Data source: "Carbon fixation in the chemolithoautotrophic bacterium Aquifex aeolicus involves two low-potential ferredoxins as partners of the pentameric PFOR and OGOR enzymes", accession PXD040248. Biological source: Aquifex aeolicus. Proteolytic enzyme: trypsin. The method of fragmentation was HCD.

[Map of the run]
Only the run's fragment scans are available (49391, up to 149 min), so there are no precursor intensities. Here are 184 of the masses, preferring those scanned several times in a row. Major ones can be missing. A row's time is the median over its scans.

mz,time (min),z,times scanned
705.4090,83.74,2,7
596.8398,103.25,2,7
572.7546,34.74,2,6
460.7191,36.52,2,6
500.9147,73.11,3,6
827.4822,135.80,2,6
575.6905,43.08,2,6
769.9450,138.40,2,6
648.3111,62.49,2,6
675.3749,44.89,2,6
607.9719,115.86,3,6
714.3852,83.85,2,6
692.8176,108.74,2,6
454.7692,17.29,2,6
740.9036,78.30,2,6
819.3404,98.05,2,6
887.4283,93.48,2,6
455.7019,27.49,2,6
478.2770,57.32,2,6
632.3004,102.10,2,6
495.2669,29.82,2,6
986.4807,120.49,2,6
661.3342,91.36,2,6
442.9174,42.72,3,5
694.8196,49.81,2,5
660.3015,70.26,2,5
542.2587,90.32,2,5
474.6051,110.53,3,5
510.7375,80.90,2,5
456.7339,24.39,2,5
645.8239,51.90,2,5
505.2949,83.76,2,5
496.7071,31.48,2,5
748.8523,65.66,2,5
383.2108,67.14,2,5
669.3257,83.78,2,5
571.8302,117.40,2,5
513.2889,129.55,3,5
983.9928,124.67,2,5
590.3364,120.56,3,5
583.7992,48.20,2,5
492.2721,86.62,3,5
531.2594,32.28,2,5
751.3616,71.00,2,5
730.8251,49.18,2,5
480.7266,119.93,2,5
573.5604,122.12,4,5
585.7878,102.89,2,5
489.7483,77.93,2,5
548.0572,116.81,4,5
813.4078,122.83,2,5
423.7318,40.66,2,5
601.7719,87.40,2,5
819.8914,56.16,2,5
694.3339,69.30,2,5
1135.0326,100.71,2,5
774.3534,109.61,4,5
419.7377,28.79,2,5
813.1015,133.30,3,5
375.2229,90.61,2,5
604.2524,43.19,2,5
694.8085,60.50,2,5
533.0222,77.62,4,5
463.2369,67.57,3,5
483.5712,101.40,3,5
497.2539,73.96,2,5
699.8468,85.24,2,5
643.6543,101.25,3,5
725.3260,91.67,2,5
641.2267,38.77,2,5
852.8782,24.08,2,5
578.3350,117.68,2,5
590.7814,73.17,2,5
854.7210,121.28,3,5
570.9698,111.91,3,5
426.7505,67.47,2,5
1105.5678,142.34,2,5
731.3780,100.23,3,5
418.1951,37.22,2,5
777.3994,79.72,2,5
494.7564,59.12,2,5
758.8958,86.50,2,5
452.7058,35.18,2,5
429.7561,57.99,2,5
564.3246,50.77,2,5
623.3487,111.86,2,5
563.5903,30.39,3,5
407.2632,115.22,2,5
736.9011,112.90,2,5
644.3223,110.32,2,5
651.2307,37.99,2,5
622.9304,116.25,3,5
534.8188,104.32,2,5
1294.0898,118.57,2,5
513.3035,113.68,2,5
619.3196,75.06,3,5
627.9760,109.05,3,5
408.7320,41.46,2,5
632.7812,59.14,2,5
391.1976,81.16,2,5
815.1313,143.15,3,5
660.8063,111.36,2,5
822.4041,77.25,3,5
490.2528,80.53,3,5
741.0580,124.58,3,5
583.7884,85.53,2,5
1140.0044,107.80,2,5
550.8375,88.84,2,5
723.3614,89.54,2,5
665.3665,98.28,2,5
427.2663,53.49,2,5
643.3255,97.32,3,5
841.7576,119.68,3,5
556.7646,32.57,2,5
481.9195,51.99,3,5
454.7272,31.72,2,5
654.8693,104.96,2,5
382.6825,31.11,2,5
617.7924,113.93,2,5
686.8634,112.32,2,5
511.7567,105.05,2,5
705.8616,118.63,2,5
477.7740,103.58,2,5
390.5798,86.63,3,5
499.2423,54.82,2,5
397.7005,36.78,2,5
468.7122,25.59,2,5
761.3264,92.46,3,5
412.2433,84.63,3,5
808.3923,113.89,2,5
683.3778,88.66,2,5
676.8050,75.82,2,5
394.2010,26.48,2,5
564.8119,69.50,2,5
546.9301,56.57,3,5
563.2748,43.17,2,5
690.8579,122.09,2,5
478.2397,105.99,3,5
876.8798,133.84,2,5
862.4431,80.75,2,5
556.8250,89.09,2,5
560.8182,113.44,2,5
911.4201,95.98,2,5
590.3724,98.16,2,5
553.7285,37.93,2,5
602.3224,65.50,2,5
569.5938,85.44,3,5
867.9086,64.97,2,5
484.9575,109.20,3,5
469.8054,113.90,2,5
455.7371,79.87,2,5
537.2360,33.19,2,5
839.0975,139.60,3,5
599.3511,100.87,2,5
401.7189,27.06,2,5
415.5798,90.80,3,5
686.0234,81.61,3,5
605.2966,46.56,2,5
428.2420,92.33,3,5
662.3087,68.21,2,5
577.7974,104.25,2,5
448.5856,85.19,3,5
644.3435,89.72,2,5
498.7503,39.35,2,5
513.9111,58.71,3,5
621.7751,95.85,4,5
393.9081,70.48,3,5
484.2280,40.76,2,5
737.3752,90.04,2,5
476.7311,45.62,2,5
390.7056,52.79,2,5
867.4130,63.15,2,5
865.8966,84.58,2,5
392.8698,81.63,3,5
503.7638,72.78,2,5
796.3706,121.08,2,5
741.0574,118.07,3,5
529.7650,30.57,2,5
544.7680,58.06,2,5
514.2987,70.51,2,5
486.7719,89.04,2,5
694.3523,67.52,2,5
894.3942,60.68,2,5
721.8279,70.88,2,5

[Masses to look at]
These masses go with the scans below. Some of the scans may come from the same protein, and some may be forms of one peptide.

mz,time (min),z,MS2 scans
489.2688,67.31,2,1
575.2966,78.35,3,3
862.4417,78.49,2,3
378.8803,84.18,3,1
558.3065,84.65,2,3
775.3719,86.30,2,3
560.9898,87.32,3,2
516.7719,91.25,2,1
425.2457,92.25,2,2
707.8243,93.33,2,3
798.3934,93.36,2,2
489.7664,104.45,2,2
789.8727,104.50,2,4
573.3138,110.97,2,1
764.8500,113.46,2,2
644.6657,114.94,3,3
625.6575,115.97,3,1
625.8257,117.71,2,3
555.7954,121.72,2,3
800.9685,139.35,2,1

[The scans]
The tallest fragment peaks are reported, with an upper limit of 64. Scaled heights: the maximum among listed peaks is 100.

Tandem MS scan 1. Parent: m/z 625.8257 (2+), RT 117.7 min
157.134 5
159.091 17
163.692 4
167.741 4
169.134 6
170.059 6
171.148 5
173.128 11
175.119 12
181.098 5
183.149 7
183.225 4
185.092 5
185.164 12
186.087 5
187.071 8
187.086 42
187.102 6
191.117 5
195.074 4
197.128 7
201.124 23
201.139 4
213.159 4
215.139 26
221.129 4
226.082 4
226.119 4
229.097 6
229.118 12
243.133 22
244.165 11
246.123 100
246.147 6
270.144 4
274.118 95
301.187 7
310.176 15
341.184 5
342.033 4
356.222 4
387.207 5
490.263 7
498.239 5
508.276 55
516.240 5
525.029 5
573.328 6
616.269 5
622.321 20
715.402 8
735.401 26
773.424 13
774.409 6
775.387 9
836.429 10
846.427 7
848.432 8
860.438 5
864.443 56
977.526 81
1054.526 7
Potential peptides:
#1 SWLELNPTYK - very high, 99%
Peak annotations:
157.134 5 none
159.091 17 immonium W
163.692 4 none
167.741 4 none
169.134 6 none
170.059 6 none
171.148 5 none
173.128 11 none
175.119 12 none
181.098 5 none
183.149 7 none
183.225 4 none
185.092 5 none
185.164 12 none
186.087 5 none
187.071 8 none
187.086 42 none
187.102 6 none
191.117 5 none
195.074 4 none
197.128 7 none
201.124 23 none
201.139 4 none
213.159 4 none
215.139 26 int. LE-28
221.129 4 none
226.082 4 none
226.119 4 none
229.097 6 none
229.118 12 none
243.133 22 int. LE
244.165 11 none
246.123 100 a(2)
246.147 6 none
270.144 4 none
274.118 95 b(2)
301.187 7 none
310.176 15 y(2)
341.184 5 none
342.033 4 none
356.222 4 none
387.207 5 b(3)
490.263 7 y(4)-18
498.239 5 b(4)-18
508.276 55 y(4)
516.240 5 b(4)
525.029 5 none
573.328 6 none
616.269 5 none
622.321 20 y(5)
715.402 8 none
735.401 26 y(6)
773.424 13 none
774.409 6 none
775.387 9 none
836.429 10 none
846.427 7 y(7)-18
848.432 8 none
860.438 5 none
864.443 56 y(7)
977.526 81 y(8)
1054.526 7 none

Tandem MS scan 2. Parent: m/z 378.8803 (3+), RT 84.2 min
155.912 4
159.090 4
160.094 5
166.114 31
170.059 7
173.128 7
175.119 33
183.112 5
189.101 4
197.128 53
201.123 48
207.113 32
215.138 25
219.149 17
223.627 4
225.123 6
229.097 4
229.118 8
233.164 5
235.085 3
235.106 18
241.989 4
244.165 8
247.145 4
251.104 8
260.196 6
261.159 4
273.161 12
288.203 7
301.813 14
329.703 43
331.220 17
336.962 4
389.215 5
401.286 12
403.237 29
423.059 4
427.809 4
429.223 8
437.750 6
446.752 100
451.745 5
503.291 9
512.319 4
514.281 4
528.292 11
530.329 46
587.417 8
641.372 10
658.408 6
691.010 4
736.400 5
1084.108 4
Potential peptides:
#1 ELSFLVDRR - very high, 99%
Peak annotations:
155.912 4 none
159.090 4 none
160.094 5 none
166.114 31 y(2)^2+
170.059 7 none
173.128 7 int. LS-28
175.119 33 y(1)
183.112 5 int. LS-18
189.101 4 none
197.128 53 none
201.123 48 int. LS
207.113 32 int. SF-28
215.138 25 a(2)
219.149 17 none
223.627 4 y(3)^2+
225.123 6 b(2)-18
229.097 4 none
229.118 8 none
233.164 5 int. FL-28
235.085 3 none
235.106 18 int. SF
241.989 4 none
244.165 8 none
247.145 4 none
251.104 8 none
260.196 6 none
261.159 4 int. FL
273.161 12 y(4)^2+
288.203 7 none
301.813 14 none
329.703 43 y(5)^2+
331.220 17 y(2)
336.962 4 none
389.215 5 none
401.286 12 none
403.237 29 y(6)^2+
423.059 4 none
427.809 4 none
429.223 8 y(3)-17
437.750 6 y(7)-18^2+
446.752 100 y(7)^2+
451.745 5 none
503.291 9 y(8)^2+
512.319 4 none
514.281 4 none
528.292 11 y(4)-17
530.329 46 none
587.417 8 none
641.372 10 y(5)-17
658.408 6 none
691.010 4 none
736.400 5 none
1084.108 4 none

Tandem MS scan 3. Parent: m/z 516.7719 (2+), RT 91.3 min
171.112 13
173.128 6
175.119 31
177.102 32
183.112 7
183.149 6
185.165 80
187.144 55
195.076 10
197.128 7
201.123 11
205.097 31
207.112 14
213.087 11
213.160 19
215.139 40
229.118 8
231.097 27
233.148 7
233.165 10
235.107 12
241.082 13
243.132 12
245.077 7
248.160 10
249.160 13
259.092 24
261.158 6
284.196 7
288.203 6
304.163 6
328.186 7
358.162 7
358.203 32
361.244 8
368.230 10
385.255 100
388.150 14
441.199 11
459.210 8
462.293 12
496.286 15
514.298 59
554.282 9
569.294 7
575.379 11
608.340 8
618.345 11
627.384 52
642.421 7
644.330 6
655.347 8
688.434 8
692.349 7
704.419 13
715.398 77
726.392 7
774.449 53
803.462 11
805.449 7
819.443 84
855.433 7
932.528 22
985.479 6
Potential peptides:
#1 EEFLEPIR - very high, 99%
Peak annotations:
171.112 13 none
173.128 6 none
175.119 31 y(1)
177.102 32 none
183.112 7 none
183.149 6 none
185.165 80 none
187.144 55 none
195.076 10 none
197.128 7 none
201.123 11 none
205.097 31 none
207.112 14 none
213.087 11 none
213.160 19 none
215.139 40 none
229.118 8 none
231.097 27 a(2)
233.148 7 none
233.165 10 none
235.107 12 none
241.082 13 b(2)-18
243.132 12 none
245.077 7 none
248.160 10 none
249.160 13 none
259.092 24 b(2)
261.158 6 none
284.196 7 none
288.203 6 y(2)
304.163 6 none
328.186 7 none
358.162 7 none
358.203 32 none
361.244 8 none
368.230 10 y(3)-17
385.255 100 y(3)
388.150 14 b(3)-18
441.199 11 none
459.210 8 none
462.293 12 none
496.286 15 y(4)-18
514.298 59 y(4)
554.282 9 none
569.294 7 none
575.379 11 none
608.340 8 none
618.345 11 none
627.384 52 y(5)
642.421 7 none
644.330 6 none
655.347 8 none
688.434 8 none
692.349 7 none
704.419 13 none
715.398 77 none
726.392 7 none
774.449 53 y(6)
803.462 11 none
805.449 7 none
819.443 84 none
855.433 7 none
932.528 22 none
985.479 6 none

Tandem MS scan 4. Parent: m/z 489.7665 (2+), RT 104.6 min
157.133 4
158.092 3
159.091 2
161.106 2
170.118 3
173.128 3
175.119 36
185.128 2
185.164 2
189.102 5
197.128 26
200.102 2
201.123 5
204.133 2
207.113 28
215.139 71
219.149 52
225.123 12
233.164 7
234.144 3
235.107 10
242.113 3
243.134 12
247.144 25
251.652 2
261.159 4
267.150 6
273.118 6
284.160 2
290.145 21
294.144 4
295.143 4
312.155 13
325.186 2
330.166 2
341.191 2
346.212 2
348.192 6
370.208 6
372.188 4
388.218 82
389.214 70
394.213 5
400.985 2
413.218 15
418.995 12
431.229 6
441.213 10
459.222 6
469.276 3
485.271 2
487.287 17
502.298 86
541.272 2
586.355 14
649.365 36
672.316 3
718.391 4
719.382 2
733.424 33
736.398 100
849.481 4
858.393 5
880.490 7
Against scan 2, the neutral mass is about 156.10 Da lighter. The peaks in common include scan 2's y(1). Shifted by that mass, divided by the ion's charge: that scan's y(5)^2+ to 251.652 (y(4)^2+ here), y(6)^2+ to 325.186 (y(5)^2+ here).
Potential peptides:
#1 ELSFLVDR - very high, 99%
Peak annotations:
157.133 4 none
158.092 3 y(1)-17
159.091 2 none
161.106 2 none
170.118 3 none
173.128 3 int. LS-28
175.119 36 y(1)
185.128 2 none
185.164 2 none
189.102 5 none
197.128 26 none
200.102 2 none
201.123 5 int. LS
204.133 2 none
207.113 28 int. SF-28
215.139 71 a(2)
219.149 52 none
225.123 12 b(2)-18
233.164 7 int. FL-28
234.144 3 none
235.107 10 int. SF
242.113 3 none
243.134 12 b(2)
247.144 25 none
251.652 2 y(4)^2+
261.159 4 int. FL
267.150 6 none
273.118 6 y(2)-17
284.160 2 none
290.145 21 y(2)
294.144 4 none
295.143 4 none
312.155 13 b(3)-18
325.186 2 y(5)^2+
330.166 2 b(3)
341.191 2 none
346.212 2 none
348.192 6 int. LSF
370.208 6 none
372.188 4 y(3)-17
388.218 82 none
389.214 70 y(3)
394.213 5 none
400.985 2 none
413.218 15 none
418.995 12 none
431.229 6 none
441.213 10 none
459.222 6 b(4)-18
469.276 3 none
485.271 2 y(4)-17
487.287 17 none
502.298 86 y(4)
541.272 2 none
586.355 14 none
649.365 36 y(5)
672.316 3 none
718.391 4 y(6)-18
719.382 2 none
733.424 33 none
736.398 100 y(6)
849.481 4 y(7)
858.393 5 none
880.490 7 none

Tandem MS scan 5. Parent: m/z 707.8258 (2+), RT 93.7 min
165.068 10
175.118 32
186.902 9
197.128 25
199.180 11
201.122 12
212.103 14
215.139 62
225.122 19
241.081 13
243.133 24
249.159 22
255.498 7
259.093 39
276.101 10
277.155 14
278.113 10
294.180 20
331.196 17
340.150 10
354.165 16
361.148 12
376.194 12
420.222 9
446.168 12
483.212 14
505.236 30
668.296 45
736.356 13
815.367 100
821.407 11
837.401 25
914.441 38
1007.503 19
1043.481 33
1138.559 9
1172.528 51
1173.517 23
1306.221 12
Potential peptides:
#1 EIEEVFYENSR - very high, 99%
Peak annotations:
165.068 10 none
175.118 32 y(1)
186.902 9 none
197.128 25 none
199.180 11 none
201.122 12 none
212.103 14 none
215.139 62 a(2)
225.122 19 b(2)-18
241.081 13 int. EE-18
243.133 24 b(2)
249.159 22 none
255.498 7 none
259.093 39 int. EE
276.101 10 none
277.155 14 none
278.113 10 none
294.180 20 none
331.196 17 none
340.150 10 none
354.165 16 b(3)-18
361.148 12 none
376.194 12 y(3)
420.222 9 none
446.168 12 none
483.212 14 b(4)-18
505.236 30 y(4)
668.296 45 y(5)
736.356 13 none
815.367 100 y(6)
821.407 11 none
837.401 25 none
914.441 38 y(7)
1007.503 19 none
1043.481 33 y(8)
1138.559 9 none
1172.528 51 y(9)
1173.517 23 none
1306.221 12 none

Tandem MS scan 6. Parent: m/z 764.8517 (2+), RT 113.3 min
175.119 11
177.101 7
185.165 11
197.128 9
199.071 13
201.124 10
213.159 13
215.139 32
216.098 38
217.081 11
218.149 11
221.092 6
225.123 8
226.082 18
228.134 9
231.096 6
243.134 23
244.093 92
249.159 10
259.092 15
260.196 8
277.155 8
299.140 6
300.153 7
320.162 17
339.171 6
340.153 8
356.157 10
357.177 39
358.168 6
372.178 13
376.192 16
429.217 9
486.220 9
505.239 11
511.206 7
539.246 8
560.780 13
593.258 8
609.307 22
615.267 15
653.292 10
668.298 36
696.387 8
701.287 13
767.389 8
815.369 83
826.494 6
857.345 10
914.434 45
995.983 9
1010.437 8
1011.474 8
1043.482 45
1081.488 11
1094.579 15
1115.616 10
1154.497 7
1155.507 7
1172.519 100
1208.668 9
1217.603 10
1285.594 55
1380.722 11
Against scan 5, the neutral mass is about 114.05 Da heavier. The peaks in common include scan 5's y(1), y(3), y(4), y(5), y(6), y(7), y(8) and y(9). Shifted by that mass: scan 5's b(2) to 357.177 (b(3) here).
Potential peptides:
#1 NEIEEVFYENSR - very high, 99%
Peak annotations:
175.119 11 y(1)
177.101 7 none
185.165 11 none
197.128 9 none
199.071 13 none
201.124 10 none
213.159 13 none
215.139 32 int. EI-28
216.098 38 a(2)
217.081 11 none
218.149 11 none
221.092 6 none
225.123 8 int. EI-18
226.082 18 b(2)-18
228.134 9 none
231.096 6 int. EE-28
243.134 23 int. EI
244.093 92 b(2)
249.159 10 none
259.092 15 int. EE
260.196 8 none
277.155 8 none
299.140 6 none
300.153 7 none
320.162 17 none
339.171 6 b(3)-18
340.153 8 b(3)-17
356.157 10 none
357.177 39 b(3)
358.168 6 none
372.178 13 int. EIE
376.192 16 y(3)
429.217 9 none
486.220 9 b(4)
505.239 11 y(4)
511.206 7 none
539.246 8 int. EVFY
560.780 13 none
593.258 8 none
609.307 22 none
615.267 15 b(5)
653.292 10 none
668.298 36 y(5)
696.387 8 none
701.287 13 none
767.389 8 none
815.369 83 y(6)
826.494 6 none
857.345 10 none
914.434 45 y(7)
995.983 9 none
1010.437 8 none
1011.474 8 none
1043.482 45 y(8)
1081.488 11 none
1094.579 15 none
1115.616 10 none
1154.497 7 y(9)-18
1155.507 7 y(9)-17
1172.519 100 y(9)
1208.668 9 none
1217.603 10 none
1285.594 55 y(10)
1380.722 11 none

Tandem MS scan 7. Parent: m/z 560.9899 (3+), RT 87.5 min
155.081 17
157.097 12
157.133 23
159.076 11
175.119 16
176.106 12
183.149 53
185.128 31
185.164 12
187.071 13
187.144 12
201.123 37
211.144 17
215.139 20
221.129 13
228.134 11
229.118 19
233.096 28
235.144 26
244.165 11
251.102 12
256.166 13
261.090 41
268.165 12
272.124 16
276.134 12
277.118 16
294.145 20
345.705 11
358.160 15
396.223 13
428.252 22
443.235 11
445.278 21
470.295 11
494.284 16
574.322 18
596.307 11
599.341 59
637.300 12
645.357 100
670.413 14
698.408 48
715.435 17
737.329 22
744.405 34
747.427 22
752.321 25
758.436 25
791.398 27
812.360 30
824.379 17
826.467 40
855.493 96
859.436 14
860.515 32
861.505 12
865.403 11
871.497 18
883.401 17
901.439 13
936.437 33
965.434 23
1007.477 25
Potential peptides:
#1 KIVEEVQPIAEANIK - very high, 99%
Peak annotations:
155.081 17 none
157.097 12 none
157.133 23 none
159.076 11 none
175.119 16 none
176.106 12 none
183.149 53 none
185.128 31 none
185.164 12 none
187.071 13 none
187.144 12 none
201.123 37 none
211.144 17 none
215.139 20 none
221.129 13 none
228.134 11 none
229.118 19 none
233.096 28 none
235.144 26 none
244.165 11 none
251.102 12 none
256.166 13 none
261.090 41 none
268.165 12 none
272.124 16 int. AEA
276.134 12 none
277.118 16 none
294.145 20 none
345.705 11 none
358.160 15 int. VEE
396.223 13 none
428.252 22 y(8)^2+
443.235 11 none
445.278 21 y(4)
470.295 11 b(4)
494.284 16 none
574.322 18 y(5)
596.307 11 int. PIAEAN
599.341 59 b(5)
637.300 12 none
645.357 100 y(6)
670.413 14 a(6)
698.408 48 b(6)
715.435 17 none
737.329 22 none
744.405 34 none
747.427 22 none
752.321 25 none
758.436 25 y(7)
791.398 27 none
812.360 30 none
824.379 17 none
826.467 40 b(7)
855.493 96 y(8)
859.436 14 none
860.515 32 none
861.505 12 none
865.403 11 none
871.497 18 none
883.401 17 none
901.439 13 none
936.437 33 none
965.434 23 none
1007.477 25 none

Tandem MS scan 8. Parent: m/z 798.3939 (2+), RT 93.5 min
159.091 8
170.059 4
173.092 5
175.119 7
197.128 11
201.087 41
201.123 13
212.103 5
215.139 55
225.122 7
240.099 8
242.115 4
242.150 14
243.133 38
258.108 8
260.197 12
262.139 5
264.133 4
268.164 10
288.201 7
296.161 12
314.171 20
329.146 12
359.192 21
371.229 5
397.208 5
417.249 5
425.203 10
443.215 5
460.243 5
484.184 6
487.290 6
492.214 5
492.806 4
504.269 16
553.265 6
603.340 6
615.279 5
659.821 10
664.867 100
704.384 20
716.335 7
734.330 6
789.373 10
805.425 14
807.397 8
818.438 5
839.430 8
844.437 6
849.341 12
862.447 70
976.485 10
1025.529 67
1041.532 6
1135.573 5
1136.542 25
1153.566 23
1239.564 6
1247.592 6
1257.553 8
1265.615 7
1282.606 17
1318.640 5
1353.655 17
Potential peptides:
#1 ELAEQYGTTVDEIK - very high, 99%
Peak annotations:
159.091 8 none
170.059 4 none
173.092 5 int. AE-28
175.119 7 none
197.128 11 none
201.087 41 int. AE
201.123 13 int. TV
212.103 5 none
215.139 55 a(2)
225.122 7 b(2)-18
240.099 8 int. EQ-18
242.115 4 none
242.150 14 none
243.133 38 b(2)
258.108 8 int. EQ
260.197 12 y(2)
262.139 5 none
264.133 4 none
268.164 10 none
288.201 7 none
296.161 12 b(3)-18
314.171 20 b(3)
329.146 12 int. AEQ
359.192 21 int. GTTV
371.229 5 y(3)-18
397.208 5 none
417.249 5 none
425.203 10 b(4)-18
443.215 5 b(4)
460.243 5 none
484.184 6 none
487.290 6 none
492.214 5 none
492.806 4 none
504.269 16 y(4)
553.265 6 b(5)-18
603.340 6 y(5)
615.279 5 none
659.821 10 none
664.867 100 none
704.384 20 y(6)
716.335 7 b(6)-18
734.330 6 b(6)
789.373 10 precursor-18^2+
805.425 14 y(7)
807.397 8 none
818.438 5 none
839.430 8 none
844.437 6 y(8)-18
849.341 12 none
862.447 70 y(8)
976.485 10 none
1025.529 67 y(9)
1041.532 6 none
1135.573 5 y(10)-18
1136.542 25 y(10)-17
1153.566 23 y(10)
1239.564 6 none
1247.592 6 none
1257.553 8 none
1265.615 7 none
1282.606 17 y(11)
1318.640 5 none
1353.655 17 y(12)

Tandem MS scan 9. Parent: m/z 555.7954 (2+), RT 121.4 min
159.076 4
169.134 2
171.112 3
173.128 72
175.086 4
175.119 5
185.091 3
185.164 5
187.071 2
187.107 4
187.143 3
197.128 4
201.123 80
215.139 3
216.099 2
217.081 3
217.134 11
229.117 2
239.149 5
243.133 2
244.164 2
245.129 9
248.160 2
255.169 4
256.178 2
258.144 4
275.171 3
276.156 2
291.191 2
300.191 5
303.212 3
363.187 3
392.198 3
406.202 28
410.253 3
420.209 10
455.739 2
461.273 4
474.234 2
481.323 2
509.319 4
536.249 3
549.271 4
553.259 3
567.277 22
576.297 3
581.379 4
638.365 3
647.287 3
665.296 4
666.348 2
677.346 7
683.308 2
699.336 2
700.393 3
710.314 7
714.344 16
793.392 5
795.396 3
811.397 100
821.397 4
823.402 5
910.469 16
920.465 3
Potential peptides: no reliable match

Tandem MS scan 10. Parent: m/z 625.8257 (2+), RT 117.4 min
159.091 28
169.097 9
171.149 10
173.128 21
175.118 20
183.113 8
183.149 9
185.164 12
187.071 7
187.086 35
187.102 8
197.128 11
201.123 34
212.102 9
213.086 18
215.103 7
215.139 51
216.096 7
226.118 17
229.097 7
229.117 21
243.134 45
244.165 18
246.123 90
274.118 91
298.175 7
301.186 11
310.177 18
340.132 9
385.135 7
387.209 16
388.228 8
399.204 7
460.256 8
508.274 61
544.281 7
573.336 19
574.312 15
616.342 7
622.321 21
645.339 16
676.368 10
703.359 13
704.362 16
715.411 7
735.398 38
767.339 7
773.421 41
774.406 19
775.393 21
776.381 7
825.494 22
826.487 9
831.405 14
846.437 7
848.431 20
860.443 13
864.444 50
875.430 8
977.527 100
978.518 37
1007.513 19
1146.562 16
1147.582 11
Same precursor as scan 1 and at about the same time. Shared peaks include scan 1's b(2), b(3), y(2), y(4), y(5), y(6), y(7) and y(8).
Potential peptides:
#1 SWLELNPTYK - very high, 99%
Peak annotations:
159.091 28 immonium W
169.097 9 none
171.149 10 none
173.128 21 none
175.118 20 none
183.113 8 none
183.149 9 none
185.164 12 none
187.071 7 none
187.086 35 none
187.102 8 none
197.128 11 none
201.123 34 none
212.102 9 int. NP
213.086 18 none
215.103 7 none
215.139 51 int. LE-28
216.096 7 none
226.118 17 none
229.097 7 none
229.117 21 none
243.134 45 int. LE
244.165 18 none
246.123 90 a(2)
274.118 91 b(2)
298.175 7 none
301.186 11 none
310.177 18 y(2)
340.132 9 none
385.135 7 none
387.209 16 b(3)
388.228 8 none
399.204 7 none
460.256 8 none
508.274 61 y(4)
544.281 7 none
573.336 19 none
574.312 15 none
616.342 7 none
622.321 21 y(5)
645.339 16 none
676.368 10 none
703.359 13 none
704.362 16 none
715.411 7 none
735.398 38 y(6)
767.339 7 none
773.421 41 none
774.406 19 none
775.393 21 none
776.381 7 none
825.494 22 none
826.487 9 none
831.405 14 none
846.437 7 y(7)-18
848.431 20 none
860.443 13 none
864.444 50 y(7)
875.430 8 none
977.527 100 y(8)
978.518 37 none
1007.513 19 none
1146.562 16 y(9)-17
1147.582 11 none

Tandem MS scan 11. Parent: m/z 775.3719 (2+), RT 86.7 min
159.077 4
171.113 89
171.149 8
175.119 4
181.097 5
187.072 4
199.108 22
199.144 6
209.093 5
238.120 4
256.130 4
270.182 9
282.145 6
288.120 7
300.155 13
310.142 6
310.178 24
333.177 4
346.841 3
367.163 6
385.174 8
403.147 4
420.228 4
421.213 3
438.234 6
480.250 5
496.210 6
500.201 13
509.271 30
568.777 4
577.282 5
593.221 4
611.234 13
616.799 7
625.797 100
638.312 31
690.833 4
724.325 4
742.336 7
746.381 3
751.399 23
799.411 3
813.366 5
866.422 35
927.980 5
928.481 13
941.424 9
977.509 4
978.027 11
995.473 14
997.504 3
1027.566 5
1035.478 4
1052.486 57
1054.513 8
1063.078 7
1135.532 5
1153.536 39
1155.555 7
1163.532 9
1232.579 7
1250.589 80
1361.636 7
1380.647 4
Potential peptides:
#1 GIEPTGEDIEAQYK - very high, 99%
Peak annotations:
159.077 4 int. TG
171.113 89 b(2)
171.149 8 none
175.119 4 none
181.097 5 int. PT-18
187.072 4 int. GE
199.108 22 int. PT
199.144 6 none
209.093 5 none
238.120 4 int. PTG-18
256.130 4 int. PTG
270.182 9 none
282.145 6 b(3)-18
288.120 7 int. TGE
300.155 13 b(3)
310.142 6 none
310.178 24 y(2)
333.177 4 none
346.841 3 none
367.163 6 none
385.174 8 int. EPTG
403.147 4 int. TGED
420.228 4 none
421.213 3 none
438.234 6 y(3)
480.250 5 b(5)-18
496.210 6 none
500.201 13 int. PTGED
509.271 30 y(4)
568.777 4 none
577.282 5 none
593.221 4 none
611.234 13 none
616.799 7 y(11)-18^2+
625.797 100 y(11)^2+
638.312 31 y(5)
690.833 4 none
724.325 4 none
742.336 7 none
746.381 3 none
751.399 23 y(6)
799.411 3 none
813.366 5 none
866.422 35 y(7)
927.980 5 none
928.481 13 none
941.424 9 none
977.509 4 none
978.027 11 none
995.473 14 y(8)
997.504 3 none
1027.566 5 none
1035.478 4 none
1052.486 57 y(9)
1054.513 8 none
1063.078 7 none
1135.532 5 y(10)-18
1153.536 39 y(10)
1155.555 7 none
1163.532 9 none
1232.579 7 y(11)-18
1250.589 80 y(11)
1361.636 7 none
1380.647 4 none

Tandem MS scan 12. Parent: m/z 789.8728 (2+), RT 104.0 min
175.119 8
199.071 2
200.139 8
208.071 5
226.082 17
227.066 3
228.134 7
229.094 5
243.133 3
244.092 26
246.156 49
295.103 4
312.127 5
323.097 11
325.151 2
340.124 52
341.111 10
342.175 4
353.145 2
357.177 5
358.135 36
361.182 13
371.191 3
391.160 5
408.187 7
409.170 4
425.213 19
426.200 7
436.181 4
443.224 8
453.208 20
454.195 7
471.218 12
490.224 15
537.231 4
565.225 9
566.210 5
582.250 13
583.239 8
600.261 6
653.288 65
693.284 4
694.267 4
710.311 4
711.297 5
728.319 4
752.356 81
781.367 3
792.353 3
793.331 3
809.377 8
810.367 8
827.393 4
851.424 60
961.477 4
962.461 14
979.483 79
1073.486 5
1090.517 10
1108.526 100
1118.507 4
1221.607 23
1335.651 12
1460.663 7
Potential peptides:
#1 ENNLEQVVYEDAR - very high, 99%
Peak annotations:
175.119 8 y(1)
199.071 2 none
200.139 8 int. NL-28
208.071 5 none
226.082 17 b(2)-18
227.066 3 b(2)-17
228.134 7 int. NL
229.094 5 int. NN
243.133 3 int. LE
244.092 26 b(2)
246.156 49 y(2)
295.103 4 none
312.127 5 none
323.097 11 none
325.151 2 none
340.124 52 b(3)-18
341.111 10 b(3)-17
342.175 4 int. NNL
353.145 2 none
357.177 5 int. NLE
358.135 36 b(3)
361.182 13 y(3)
371.191 3 int. LEQ
391.160 5 none
408.187 7 none
409.170 4 none
425.213 19 none
426.200 7 none
436.181 4 none
443.224 8 a(4)
453.208 20 b(4)-18
454.195 7 b(4)-17
471.218 12 b(4)
490.224 15 y(4)
537.231 4 none
565.225 9 none
566.210 5 none
582.250 13 b(5)-18
583.239 8 b(5)-17
600.261 6 b(5)
653.288 65 y(5)
693.284 4 none
694.267 4 none
710.311 4 b(6)-18
711.297 5 b(6)-17
728.319 4 b(6)
752.356 81 y(6)
781.367 3 none
792.353 3 none
793.331 3 none
809.377 8 b(7)-18
810.367 8 b(7)-17
827.393 4 b(7)
851.424 60 y(7)
961.477 4 y(8)-18
962.461 14 y(8)-17
979.483 79 y(8)
1073.486 5 none
1090.517 10 y(9)-18
1108.526 100 y(9)
1118.507 4 none
1221.607 23 y(10)
1335.651 12 y(11)
1460.663 7 none

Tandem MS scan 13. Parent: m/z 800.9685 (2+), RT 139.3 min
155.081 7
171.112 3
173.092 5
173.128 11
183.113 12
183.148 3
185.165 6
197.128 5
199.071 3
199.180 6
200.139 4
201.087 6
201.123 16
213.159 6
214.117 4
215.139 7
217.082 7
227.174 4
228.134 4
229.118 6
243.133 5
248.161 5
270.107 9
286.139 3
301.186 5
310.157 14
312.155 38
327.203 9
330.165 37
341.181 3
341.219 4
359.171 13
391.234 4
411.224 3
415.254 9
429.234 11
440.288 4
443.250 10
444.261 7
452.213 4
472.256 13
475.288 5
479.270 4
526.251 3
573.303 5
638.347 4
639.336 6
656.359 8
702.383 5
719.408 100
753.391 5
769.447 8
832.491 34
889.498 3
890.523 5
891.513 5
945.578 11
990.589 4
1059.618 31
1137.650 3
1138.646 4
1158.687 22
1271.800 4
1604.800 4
Potential peptides:
#1 ISEIVNLIPFNITK - very high, 99%
Peak annotations:
155.081 7 none
171.112 3 none
173.092 5 none
173.128 11 a(2)
183.113 12 b(2)-18
183.148 3 none
185.165 6 int. IV-28
197.128 5 int. IT-18
199.071 3 int. SE-18
199.180 6 int. LI-28
200.139 4 int. NL-28
201.087 6 none
201.123 16 b(2)
213.159 6 int. IV
214.117 4 int. VN
215.139 7 int. IT
217.082 7 int. SE
227.174 4 int. LI
228.134 4 int. NL
229.118 6 none
243.133 5 int. EI
248.161 5 y(2)
270.107 9 none
286.139 3 none
301.186 5 none
310.157 14 none
312.155 38 b(3)-18
327.203 9 int. IVN
330.165 37 b(3)
341.181 3 none
341.219 4 int. NLI
359.171 13 int. PFN
391.234 4 none
411.224 3 none
415.254 9 a(4)
429.234 11 int. SEIV
440.288 4 int. IVNL
443.250 10 b(4)
444.261 7 none
452.213 4 none
472.256 13 int. IPFN
475.288 5 y(4)
479.270 4 none
526.251 3 none
573.303 5 int. PFNIT
638.347 4 b(6)-18
639.336 6 b(6)-17
656.359 8 b(6)
702.383 5 y(6)-17
719.408 100 y(6)
753.391 5 none
769.447 8 b(7)
832.491 34 y(7)
889.498 3 none
890.523 5 none
891.513 5 none
945.578 11 y(8)
990.589 4 none
1059.618 31 y(9)
1137.650 3 none
1138.646 4 none
1158.687 22 y(10)
1271.800 4 none
1604.800 4 none

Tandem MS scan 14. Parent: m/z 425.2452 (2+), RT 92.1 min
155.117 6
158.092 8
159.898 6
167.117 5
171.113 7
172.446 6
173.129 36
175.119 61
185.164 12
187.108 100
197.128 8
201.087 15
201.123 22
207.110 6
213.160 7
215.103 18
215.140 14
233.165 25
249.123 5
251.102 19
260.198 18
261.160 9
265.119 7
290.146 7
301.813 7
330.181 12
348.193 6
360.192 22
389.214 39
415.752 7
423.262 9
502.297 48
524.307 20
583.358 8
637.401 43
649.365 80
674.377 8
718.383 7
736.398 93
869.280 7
Compared with scan 4, this peptide measures about 129.04 Da lighter. The peaks in common include that scan's y(1), y(2), y(3), y(4), y(5) and y(6). Shifted by that mass: that scan's b(3) to 201.123 (b(2) here).
Potential peptides:
#1 LSFLVDR - very high, 99%
Peak annotations:
155.117 6 none
158.092 8 y(1)-17
159.898 6 none
167.117 5 none
171.113 7 none
172.446 6 none
173.129 36 a(2)
175.119 61 y(1)
185.164 12 int. LV-28
187.108 100 int. VD-28
197.128 8 none
201.087 15 none
201.123 22 b(2)
207.110 6 none
213.160 7 int. LV
215.103 18 int. VD
215.140 14 none
233.165 25 int. FL-28
249.123 5 none
251.102 19 none
260.198 18 none
261.160 9 int. FL
265.119 7 none
290.146 7 y(2)
301.813 7 none
330.181 12 b(3)-18
348.193 6 b(3)
360.192 22 y(6)-17^2+
389.214 39 y(3)
415.752 7 none
423.262 9 none
502.297 48 y(4)
524.307 20 none
583.358 8 none
637.401 43 none
649.365 80 y(5)
674.377 8 none
718.383 7 y(6)-18
736.398 93 y(6)
869.280 7 none

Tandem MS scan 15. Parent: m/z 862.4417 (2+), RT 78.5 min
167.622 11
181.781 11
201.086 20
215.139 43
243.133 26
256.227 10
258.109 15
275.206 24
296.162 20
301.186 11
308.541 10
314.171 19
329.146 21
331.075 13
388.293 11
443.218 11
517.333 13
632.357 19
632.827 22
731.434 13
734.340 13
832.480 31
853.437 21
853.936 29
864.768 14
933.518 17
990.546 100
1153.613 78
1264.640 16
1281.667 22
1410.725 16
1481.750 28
Compared with scan 8, the neutral mass is about 128.10 Da heavier. Recurring here: that scan's b(2), b(3), b(4) and b(6). Shifted by that mass: that scan's y(2) to 388.293 (y(3) here), y(4) to 632.357 (y(5) here), y(5) to 731.434 (y(6) here), y(6) to 832.480 (y(7) here), y(7) to 933.518 (y(8) here).
Potential peptides:
#1 ELAEQYGTTVDEIKK - very high, 99%
Peak annotations:
167.622 11 none
181.781 11 none
201.086 20 int. AE
215.139 43 a(2)
243.133 26 b(2)
256.227 10 none
258.109 15 int. EQ
275.206 24 y(2)
296.162 20 b(3)-18
301.186 11 none
308.541 10 none
314.171 19 b(3)
329.146 21 int. AEQ
331.075 13 none
388.293 11 y(3)
443.218 11 b(4)
517.333 13 y(4)
632.357 19 y(5)
632.827 22 y(11)-17^2+
731.434 13 y(6)
734.340 13 b(6)
832.480 31 y(7)
853.437 21 precursor-18^2+
853.936 29 precursor-17^2+
864.768 14 none
933.518 17 y(8)
990.546 100 y(9)
1153.613 78 y(10)
1264.640 16 y(11)-17
1281.667 22 y(11)
1410.725 16 y(12)
1481.750 28 y(13)

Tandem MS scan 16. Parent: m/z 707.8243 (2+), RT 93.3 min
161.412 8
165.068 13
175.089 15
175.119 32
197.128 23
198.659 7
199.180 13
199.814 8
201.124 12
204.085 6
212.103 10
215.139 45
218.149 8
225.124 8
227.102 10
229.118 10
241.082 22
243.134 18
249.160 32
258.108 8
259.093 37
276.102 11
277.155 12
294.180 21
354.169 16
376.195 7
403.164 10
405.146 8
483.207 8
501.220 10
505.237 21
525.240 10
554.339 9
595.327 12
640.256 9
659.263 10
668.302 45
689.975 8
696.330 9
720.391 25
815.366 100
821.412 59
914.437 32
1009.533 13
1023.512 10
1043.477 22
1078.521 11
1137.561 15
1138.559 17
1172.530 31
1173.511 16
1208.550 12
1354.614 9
Same precursor as scan 5 and at about the same time. Shared peaks include scan 5's y(1), y(3), y(4), y(5), y(6), y(7), y(8) and y(9).
Potential peptides:
#1 EIEEVFYENSR - high, 90%
Peak annotations:
161.412 8 none
165.068 13 none
175.089 15 none
175.119 32 y(1)
197.128 23 none
198.659 7 none
199.180 13 none
199.814 8 none
201.124 12 int. EV-28
204.085 6 none
212.103 10 none
215.139 45 a(2)
218.149 8 none
225.124 8 b(2)-18
227.102 10 none
229.118 10 int. EV
241.082 22 int. EE-18
243.134 18 b(2)
249.160 32 none
258.108 8 none
259.093 37 int. EE
276.102 11 none
277.155 12 none
294.180 21 none
354.169 16 b(3)-18
376.195 7 y(3)
403.164 10 none
405.146 8 none
483.207 8 b(4)-18
501.220 10 b(4)
505.237 21 y(4)
525.240 10 none
554.339 9 none
595.327 12 none
640.256 9 none
659.263 10 none
668.302 45 y(5)
689.975 8 none
696.330 9 none
720.391 25 none
815.366 100 y(6)
821.412 59 none
914.437 32 y(7)
1009.533 13 none
1023.512 10 none
1043.477 22 y(8)
1078.521 11 none
1137.561 15 none
1138.559 17 none
1172.530 31 y(9)
1173.511 16 none
1208.550 12 none
1354.614 9 none

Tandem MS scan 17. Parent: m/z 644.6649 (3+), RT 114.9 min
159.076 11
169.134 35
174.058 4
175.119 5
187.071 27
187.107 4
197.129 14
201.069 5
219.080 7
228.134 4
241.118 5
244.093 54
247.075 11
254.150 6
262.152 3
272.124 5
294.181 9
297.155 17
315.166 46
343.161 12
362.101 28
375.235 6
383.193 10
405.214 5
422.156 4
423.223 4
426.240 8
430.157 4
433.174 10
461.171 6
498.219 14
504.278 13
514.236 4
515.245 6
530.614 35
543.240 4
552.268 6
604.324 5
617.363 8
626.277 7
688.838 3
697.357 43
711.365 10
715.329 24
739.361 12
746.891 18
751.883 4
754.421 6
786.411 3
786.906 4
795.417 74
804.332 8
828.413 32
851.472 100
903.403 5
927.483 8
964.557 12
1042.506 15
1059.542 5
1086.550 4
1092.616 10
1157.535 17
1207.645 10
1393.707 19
Potential peptides:
#1 GEGVPVGEDQLPHIELSR - very high, 99%
Peak annotations:
159.076 11 a(2)
169.134 35 int. VP-28
174.058 4 none
175.119 5 y(1)
187.071 27 b(2)
187.107 4 none
197.129 14 int. VP
201.069 5 none
219.080 7 none
228.134 4 none
241.118 5 none
244.093 54 b(3)
247.075 11 none
254.150 6 int. GVP
262.152 3 y(2)
272.124 5 none
294.181 9 none
297.155 17 none
315.166 46 a(4)
343.161 12 b(4)
362.101 28 none
375.235 6 y(3)
383.193 10 int. EGVP
405.214 5 none
422.156 4 none
423.223 4 none
426.240 8 y(7)^2+
430.157 4 int. GEDQ
433.174 10 none
461.171 6 none
498.219 14 int. PVGED
504.278 13 y(4)
514.236 4 none
515.245 6 none
530.614 35 none
543.240 4 none
552.268 6 none
604.324 5 y(10)^2+
617.363 8 y(5)
626.277 7 int. PVGEDQ
688.838 3 y(12)-17^2+
697.357 43 y(12)^2+
711.365 10 none
715.329 24 none
739.361 12 none
746.891 18 y(13)^2+
751.883 4 none
754.421 6 y(6)
786.411 3 y(14)-18^2+
786.906 4 y(14)-17^2+
795.417 74 y(14)^2+
804.332 8 none
828.413 32 none
851.472 100 y(7)
903.403 5 none
927.483 8 none
964.557 12 y(8)
1042.506 15 none
1059.542 5 none
1086.550 4 none
1092.616 10 y(9)
1157.535 17 none
1207.645 10 y(10)
1393.707 19 y(12)

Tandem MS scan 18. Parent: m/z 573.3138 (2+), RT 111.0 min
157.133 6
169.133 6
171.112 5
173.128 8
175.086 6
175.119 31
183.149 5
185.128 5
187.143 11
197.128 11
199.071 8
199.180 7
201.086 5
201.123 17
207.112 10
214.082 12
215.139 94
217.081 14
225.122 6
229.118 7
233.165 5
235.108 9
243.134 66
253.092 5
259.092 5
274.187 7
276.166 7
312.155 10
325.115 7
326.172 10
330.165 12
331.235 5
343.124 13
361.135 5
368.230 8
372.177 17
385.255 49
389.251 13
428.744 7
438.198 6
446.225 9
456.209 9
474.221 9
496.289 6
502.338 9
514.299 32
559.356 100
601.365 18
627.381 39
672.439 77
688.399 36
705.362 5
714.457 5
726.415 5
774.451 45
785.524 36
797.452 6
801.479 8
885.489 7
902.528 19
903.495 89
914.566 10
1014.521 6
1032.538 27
Against scan 3, the neutral mass is about 113.08 Da heavier. Recurring here: scan 3's y(1), y(3), y(4), y(5) and y(6). Shifted by that mass: that scan's b(2) to 372.177 (b(3) here).
Potential peptides:
#1 LEEFLEPIR - very high, 99%
Peak annotations:
157.133 6 none
169.133 6 none
171.112 5 none
173.128 8 none
175.086 6 none
175.119 31 y(1)
183.149 5 none
185.128 5 none
187.143 11 none
197.128 11 none
199.071 8 none
199.180 7 none
201.086 5 none
201.123 17 none
207.112 10 none
214.082 12 none
215.139 94 a(2)
217.081 14 none
225.122 6 b(2)-18
229.118 7 none
233.165 5 none
235.108 9 none
243.134 66 b(2)
253.092 5 none
259.092 5 int. EE
274.187 7 none
276.166 7 none
312.155 10 none
325.115 7 none
326.172 10 none
330.165 12 none
331.235 5 none
343.124 13 none
361.135 5 none
368.230 8 y(3)-17
372.177 17 b(3)
385.255 49 y(3)
389.251 13 none
428.744 7 none
438.198 6 none
446.225 9 none
456.209 9 none
474.221 9 none
496.289 6 y(4)-18
502.338 9 none
514.299 32 y(4)
559.356 100 none
601.365 18 none
627.381 39 y(5)
672.439 77 none
688.399 36 none
705.362 5 none
714.457 5 none
726.415 5 none
774.451 45 y(6)
785.524 36 none
797.452 6 none
801.479 8 none
885.489 7 y(7)-18
902.528 19 none
903.495 89 y(7)
914.566 10 none
1014.521 6 y(8)-18
1032.538 27 y(8)

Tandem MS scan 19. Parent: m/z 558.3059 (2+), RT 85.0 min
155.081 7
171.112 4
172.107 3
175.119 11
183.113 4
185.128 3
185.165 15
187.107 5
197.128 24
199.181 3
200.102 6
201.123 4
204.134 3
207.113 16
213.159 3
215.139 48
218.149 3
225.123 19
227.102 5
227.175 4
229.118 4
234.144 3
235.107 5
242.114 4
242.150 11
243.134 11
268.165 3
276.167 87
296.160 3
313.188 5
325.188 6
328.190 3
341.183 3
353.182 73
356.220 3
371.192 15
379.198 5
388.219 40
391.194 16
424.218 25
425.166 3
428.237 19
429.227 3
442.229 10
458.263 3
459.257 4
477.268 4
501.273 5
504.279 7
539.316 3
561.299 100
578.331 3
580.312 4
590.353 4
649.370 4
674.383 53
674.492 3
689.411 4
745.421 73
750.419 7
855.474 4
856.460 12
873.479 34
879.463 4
Potential peptides:
#1 ELQALGIDTR - very high, 99%
Peak annotations:
155.081 7 none
171.112 4 int. LG
172.107 3 int. QA-28
175.119 11 y(1)
183.113 4 none
185.128 3 int. AL
185.165 15 none
187.107 5 none
197.128 24 none
199.181 3 none
200.102 6 int. QA
201.123 4 int. ID-28
204.134 3 none
207.113 16 none
213.159 3 none
215.139 48 a(2)
218.149 3 none
225.123 19 b(2)-18
227.102 5 none
227.175 4 none
229.118 4 int. ID
234.144 3 none
235.107 5 none
242.114 4 none
242.150 11 int. LQ
243.134 11 b(2)
268.165 3 none
276.167 87 y(2)
296.160 3 none
313.188 5 int. LQA
325.188 6 none
328.190 3 none
341.183 3 none
353.182 73 b(3)-18
356.220 3 none
371.192 15 b(3)
379.198 5 none
388.219 40 none
391.194 16 y(3)
424.218 25 b(4)-18
425.166 3 none
428.237 19 y(8)-18^2+
429.227 3 none
442.229 10 b(4)
458.263 3 none
459.257 4 none
477.268 4 none
501.273 5 none
504.279 7 y(4)
539.316 3 none
561.299 100 y(5)
578.331 3 none
580.312 4 none
590.353 4 none
649.370 4 none
674.383 53 y(6)
674.492 3 none
689.411 4 none
745.421 73 y(7)
750.419 7 none
855.474 4 y(8)-18
856.460 12 y(8)-17
873.479 34 y(8)
879.463 4 none

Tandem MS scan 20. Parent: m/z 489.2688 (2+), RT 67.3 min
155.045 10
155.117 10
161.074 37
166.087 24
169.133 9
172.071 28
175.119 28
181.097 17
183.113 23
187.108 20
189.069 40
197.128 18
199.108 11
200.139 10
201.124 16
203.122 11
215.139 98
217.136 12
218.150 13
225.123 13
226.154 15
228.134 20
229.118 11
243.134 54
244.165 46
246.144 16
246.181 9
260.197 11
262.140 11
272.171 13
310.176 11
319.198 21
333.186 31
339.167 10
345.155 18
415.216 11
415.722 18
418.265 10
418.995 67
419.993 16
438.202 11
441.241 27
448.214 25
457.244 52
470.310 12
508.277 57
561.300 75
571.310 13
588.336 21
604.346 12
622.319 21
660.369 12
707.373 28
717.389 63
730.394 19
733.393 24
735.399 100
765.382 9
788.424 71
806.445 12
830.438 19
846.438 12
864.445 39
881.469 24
Against scan 1, this peptide measures about 273.11 Da lighter. The peaks in common include scan 1's y(2), y(4), y(5), y(6) and y(7). Moved by the same mass: that scan's b(4) to 243.134 (b(2) here).
Potential peptides:
#1 LELNPTYK - very high, 99%
Peak annotations:
155.045 10 none
155.117 10 none
161.074 37 none
166.087 24 none
169.133 9 none
172.071 28 none
175.119 28 none
181.097 17 none
183.113 23 none
187.108 20 none
189.069 40 none
197.128 18 none
199.108 11 none
200.139 10 none
201.124 16 none
203.122 11 none
215.139 98 a(2)
217.136 12 none
218.150 13 none
225.123 13 b(2)-18
226.154 15 none
228.134 20 none
229.118 11 none
243.134 54 b(2)
244.165 46 none
246.144 16 none
246.181 9 none
260.197 11 none
262.140 11 none
272.171 13 none
310.176 11 y(2)
319.198 21 none
333.186 31 none
339.167 10 none
345.155 18 none
415.216 11 none
415.722 18 none
418.265 10 none
418.995 67 none
419.993 16 none
438.202 11 none
441.241 27 none
448.214 25 none
457.244 52 none
470.310 12 none
508.277 57 y(4)
561.300 75 none
571.310 13 none
588.336 21 none
604.346 12 none
622.319 21 y(5)
660.369 12 none
707.373 28 none
717.389 63 y(6)-18
730.394 19 none
733.393 24 none
735.399 100 y(6)
765.382 9 none
788.424 71 none
806.445 12 none
830.438 19 none
846.438 12 y(7)-18
864.445 39 y(7)
881.469 24 none

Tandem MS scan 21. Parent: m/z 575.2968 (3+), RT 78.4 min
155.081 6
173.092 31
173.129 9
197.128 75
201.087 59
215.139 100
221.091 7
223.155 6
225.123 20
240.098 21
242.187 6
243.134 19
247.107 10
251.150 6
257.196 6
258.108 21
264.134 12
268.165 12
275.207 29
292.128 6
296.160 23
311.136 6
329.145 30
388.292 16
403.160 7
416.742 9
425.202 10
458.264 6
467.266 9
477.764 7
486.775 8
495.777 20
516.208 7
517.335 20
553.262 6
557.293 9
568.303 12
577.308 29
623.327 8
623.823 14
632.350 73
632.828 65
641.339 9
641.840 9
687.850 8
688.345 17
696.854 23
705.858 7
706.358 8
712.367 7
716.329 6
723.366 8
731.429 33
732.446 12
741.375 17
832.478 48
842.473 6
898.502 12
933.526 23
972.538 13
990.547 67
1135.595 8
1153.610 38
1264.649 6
The same neutral mass as scan 15, at another charge and at about the same time. Recurring here: that scan's y(2), y(3), y(4), y(6), y(7), y(8), y(9) and y(10).
Potential peptides:
#1 ELAEQYGTTVDEIKK - very high, 99%
Peak annotations:
155.081 6 none
173.092 31 int. AE-28
173.129 9 none
197.128 75 none
201.087 59 int. AE
215.139 100 a(2)
221.091 7 int. YG
223.155 6 none
225.123 20 b(2)-18
240.098 21 int. EQ-18
242.187 6 int. IK
243.134 19 b(2)
247.107 10 none
251.150 6 none
257.196 6 y(2)-18
258.108 21 int. EQ
264.134 12 int. QY-28
268.165 12 none
275.207 29 y(2)
292.128 6 int. QY
296.160 23 b(3)-18
311.136 6 int. AEQ-18
329.145 30 int. AEQ
388.292 16 y(3)
403.160 7 none
416.742 9 y(7)^2+
425.202 10 b(4)-18
458.264 6 y(8)-18^2+
467.266 9 y(8)^2+
477.764 7 none
486.775 8 y(9)-18^2+
495.777 20 y(9)^2+
516.208 7 none
517.335 20 y(4)
553.262 6 b(5)-18
557.293 9 none
568.303 12 y(10)-18^2+
577.308 29 y(10)^2+
623.327 8 none
623.823 14 none
632.350 73 none
632.828 65 y(11)-17^2+
641.339 9 y(11)^2+
641.840 9 y(11)^2+ isotope
687.850 8 none
688.345 17 none
696.854 23 y(12)-18^2+
705.858 7 y(12)^2+
706.358 8 y(12)^2+ isotope
712.367 7 none
716.329 6 b(6)-18
723.366 8 none
731.429 33 y(6)
732.446 12 none
741.375 17 y(13)^2+
832.478 48 y(7)
842.473 6 none
898.502 12 none
933.526 23 y(8)
972.538 13 y(9)-18
990.547 67 y(9)
1135.595 8 y(10)-18
1153.610 38 y(10)
1264.649 6 y(11)-17

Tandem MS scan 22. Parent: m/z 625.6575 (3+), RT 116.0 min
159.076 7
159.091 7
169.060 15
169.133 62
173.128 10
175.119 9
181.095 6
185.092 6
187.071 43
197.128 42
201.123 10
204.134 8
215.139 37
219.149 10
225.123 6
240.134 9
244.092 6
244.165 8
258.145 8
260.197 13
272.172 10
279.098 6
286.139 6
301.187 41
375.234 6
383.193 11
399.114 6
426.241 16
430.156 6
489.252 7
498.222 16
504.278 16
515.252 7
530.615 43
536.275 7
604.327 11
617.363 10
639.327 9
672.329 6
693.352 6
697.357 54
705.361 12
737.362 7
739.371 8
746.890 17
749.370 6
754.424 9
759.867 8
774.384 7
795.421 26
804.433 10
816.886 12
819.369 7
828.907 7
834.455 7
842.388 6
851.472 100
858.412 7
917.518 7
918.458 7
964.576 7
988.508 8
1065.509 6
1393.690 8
Against scan 17, the neutral mass is about 57.02 Da lighter. Recurring here: that scan's y(6), y(7), y(7)^2+, y(10)^2+, y(12), y(12)^2+, y(13)^2+ and y(14)^2+. Shifted by that mass: scan 17's b(3) to 187.071 (b(2) here), b(4) to 286.139 (b(3) here).
Potential peptides:
#1 EGVPVGEDQLPHIELSR - very high, 99%
Peak annotations:
159.076 7 a(2)
159.091 7 none
169.060 15 b(2)-18
169.133 62 int. VP-28
173.128 10 int. LS-28
175.119 9 y(1)
181.095 6 none
185.092 6 none
187.071 43 b(2)
197.128 42 int. VP
201.123 10 int. LS
204.134 8 none
215.139 37 none
219.149 10 none
225.123 6 none
240.134 9 none
244.092 6 int. DQ
244.165 8 none
258.145 8 a(3)
260.197 13 none
272.172 10 none
279.098 6 none
286.139 6 b(3)
301.187 41 none
375.234 6 y(3)
383.193 11 b(4)
399.114 6 none
426.241 16 y(7)^2+
430.156 6 int. GEDQ
489.252 7 none
498.222 16 int. PVGED
504.278 16 y(4)
515.252 7 none
530.615 43 y(14)^3+
536.275 7 none
604.327 11 y(10)^2+
617.363 10 y(5)
639.327 9 none
672.329 6 none
693.352 6 none
697.357 54 y(12)^2+
705.361 12 none
737.362 7 none
739.371 8 none
746.890 17 y(13)^2+
749.370 6 none
754.424 9 y(6)
759.867 8 none
774.384 7 none
795.421 26 y(14)^2+
804.433 10 none
816.886 12 none
819.369 7 none
828.907 7 none
834.455 7 y(7)-17
842.388 6 none
851.472 100 y(7)
858.412 7 none
917.518 7 none
918.458 7 none
964.576 7 none
988.508 8 none
1065.509 6 none
1393.690 8 y(12)

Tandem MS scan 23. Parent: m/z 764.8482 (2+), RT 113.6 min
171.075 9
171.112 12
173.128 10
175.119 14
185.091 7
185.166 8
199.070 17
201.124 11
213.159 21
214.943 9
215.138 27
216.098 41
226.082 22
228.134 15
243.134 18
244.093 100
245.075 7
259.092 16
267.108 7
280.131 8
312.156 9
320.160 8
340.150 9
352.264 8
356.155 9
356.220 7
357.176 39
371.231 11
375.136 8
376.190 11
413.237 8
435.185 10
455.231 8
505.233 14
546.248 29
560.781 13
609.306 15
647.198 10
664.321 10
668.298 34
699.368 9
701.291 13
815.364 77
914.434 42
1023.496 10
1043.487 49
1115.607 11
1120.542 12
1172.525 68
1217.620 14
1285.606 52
Same precursor as scan 6 and at about the same time. Recurring here: scan 6's y(3), y(4), y(5), y(6), y(7), y(8), y(9) and y(10).
Potential peptides:
#1 NEIEEVFYENSR - very high, 99%
Peak annotations:
171.075 9 none
171.112 12 none
173.128 10 none
175.119 14 y(1)
185.091 7 none
185.166 8 none
199.070 17 none
201.124 11 none
213.159 21 none
214.943 9 none
215.138 27 int. EI-28
216.098 41 a(2)
226.082 22 b(2)-18
228.134 15 none
243.134 18 int. EI
244.093 100 b(2)
245.075 7 none
259.092 16 int. EE
267.108 7 none
280.131 8 none
312.156 9 none
320.160 8 none
340.150 9 b(3)-17
352.264 8 none
356.155 9 none
356.220 7 none
357.176 39 b(3)
371.231 11 none
375.136 8 none
376.190 11 y(3)
413.237 8 none
435.185 10 none
455.231 8 none
505.233 14 y(4)
546.248 29 none
560.781 13 none
609.306 15 none
647.198 10 none
664.321 10 none
668.298 34 y(5)
699.368 9 none
701.291 13 none
815.364 77 y(6)
914.434 42 y(7)
1023.496 10 none
1043.487 49 y(8)
1115.607 11 none
1120.542 12 none
1172.525 68 y(9)
1217.620 14 none
1285.606 52 y(10)

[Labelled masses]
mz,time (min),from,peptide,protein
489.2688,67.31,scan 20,LELNPTYK,trpS
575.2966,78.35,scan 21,ELAEQYGTTVDEIKK,tig
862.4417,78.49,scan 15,ELAEQYGTTVDEIKK,tig
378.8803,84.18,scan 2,ELSFLVDRR,tig
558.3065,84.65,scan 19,ELQALGIDTR,tig
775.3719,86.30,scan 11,GIEPTGEDIEAQYK,tig
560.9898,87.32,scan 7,KIVEEVQPIAEANIK,tig
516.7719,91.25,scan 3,EEFLEPIR,trpS
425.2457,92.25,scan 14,LSFLVDR,tig
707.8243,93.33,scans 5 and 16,EIEEVFYENSR,trpS
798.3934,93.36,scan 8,ELAEQYGTTVDEIK,tig
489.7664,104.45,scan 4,ELSFLVDR,tig
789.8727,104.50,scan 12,ENNLEQVVYEDAR,tig
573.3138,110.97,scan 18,LEEFLEPIR,trpS
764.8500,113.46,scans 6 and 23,NEIEEVFYENSR,trpS
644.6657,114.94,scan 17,GEGVPVGEDQLPHIELSR,trpS
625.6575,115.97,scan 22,EGVPVGEDQLPHIELSR,trpS
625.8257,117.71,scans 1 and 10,SWLELNPTYK,trpS
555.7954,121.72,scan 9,unknown,-
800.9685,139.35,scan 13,ISEIVNLIPFNITK,trpS

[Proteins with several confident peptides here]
- Scans 1, 3, 5, 6, 10, 13, 16, 17, 18, 20, 22 and 23: 9 peptides of Tryptophan--tRNA ligase (trpS, O67115). These scans cover residues 100-109, 133-146, 210-227, 345-353 and 364-375 of its 395 residues.
- Scans 2, 4, 7, 8, 11, 12, 14, 15, 19 and 21: 9 peptides of Trigger factor (tig, O67358). These scans cover residues 341-349, 352-361, 367-381, 394-422 and 426-438 of its 478 residues.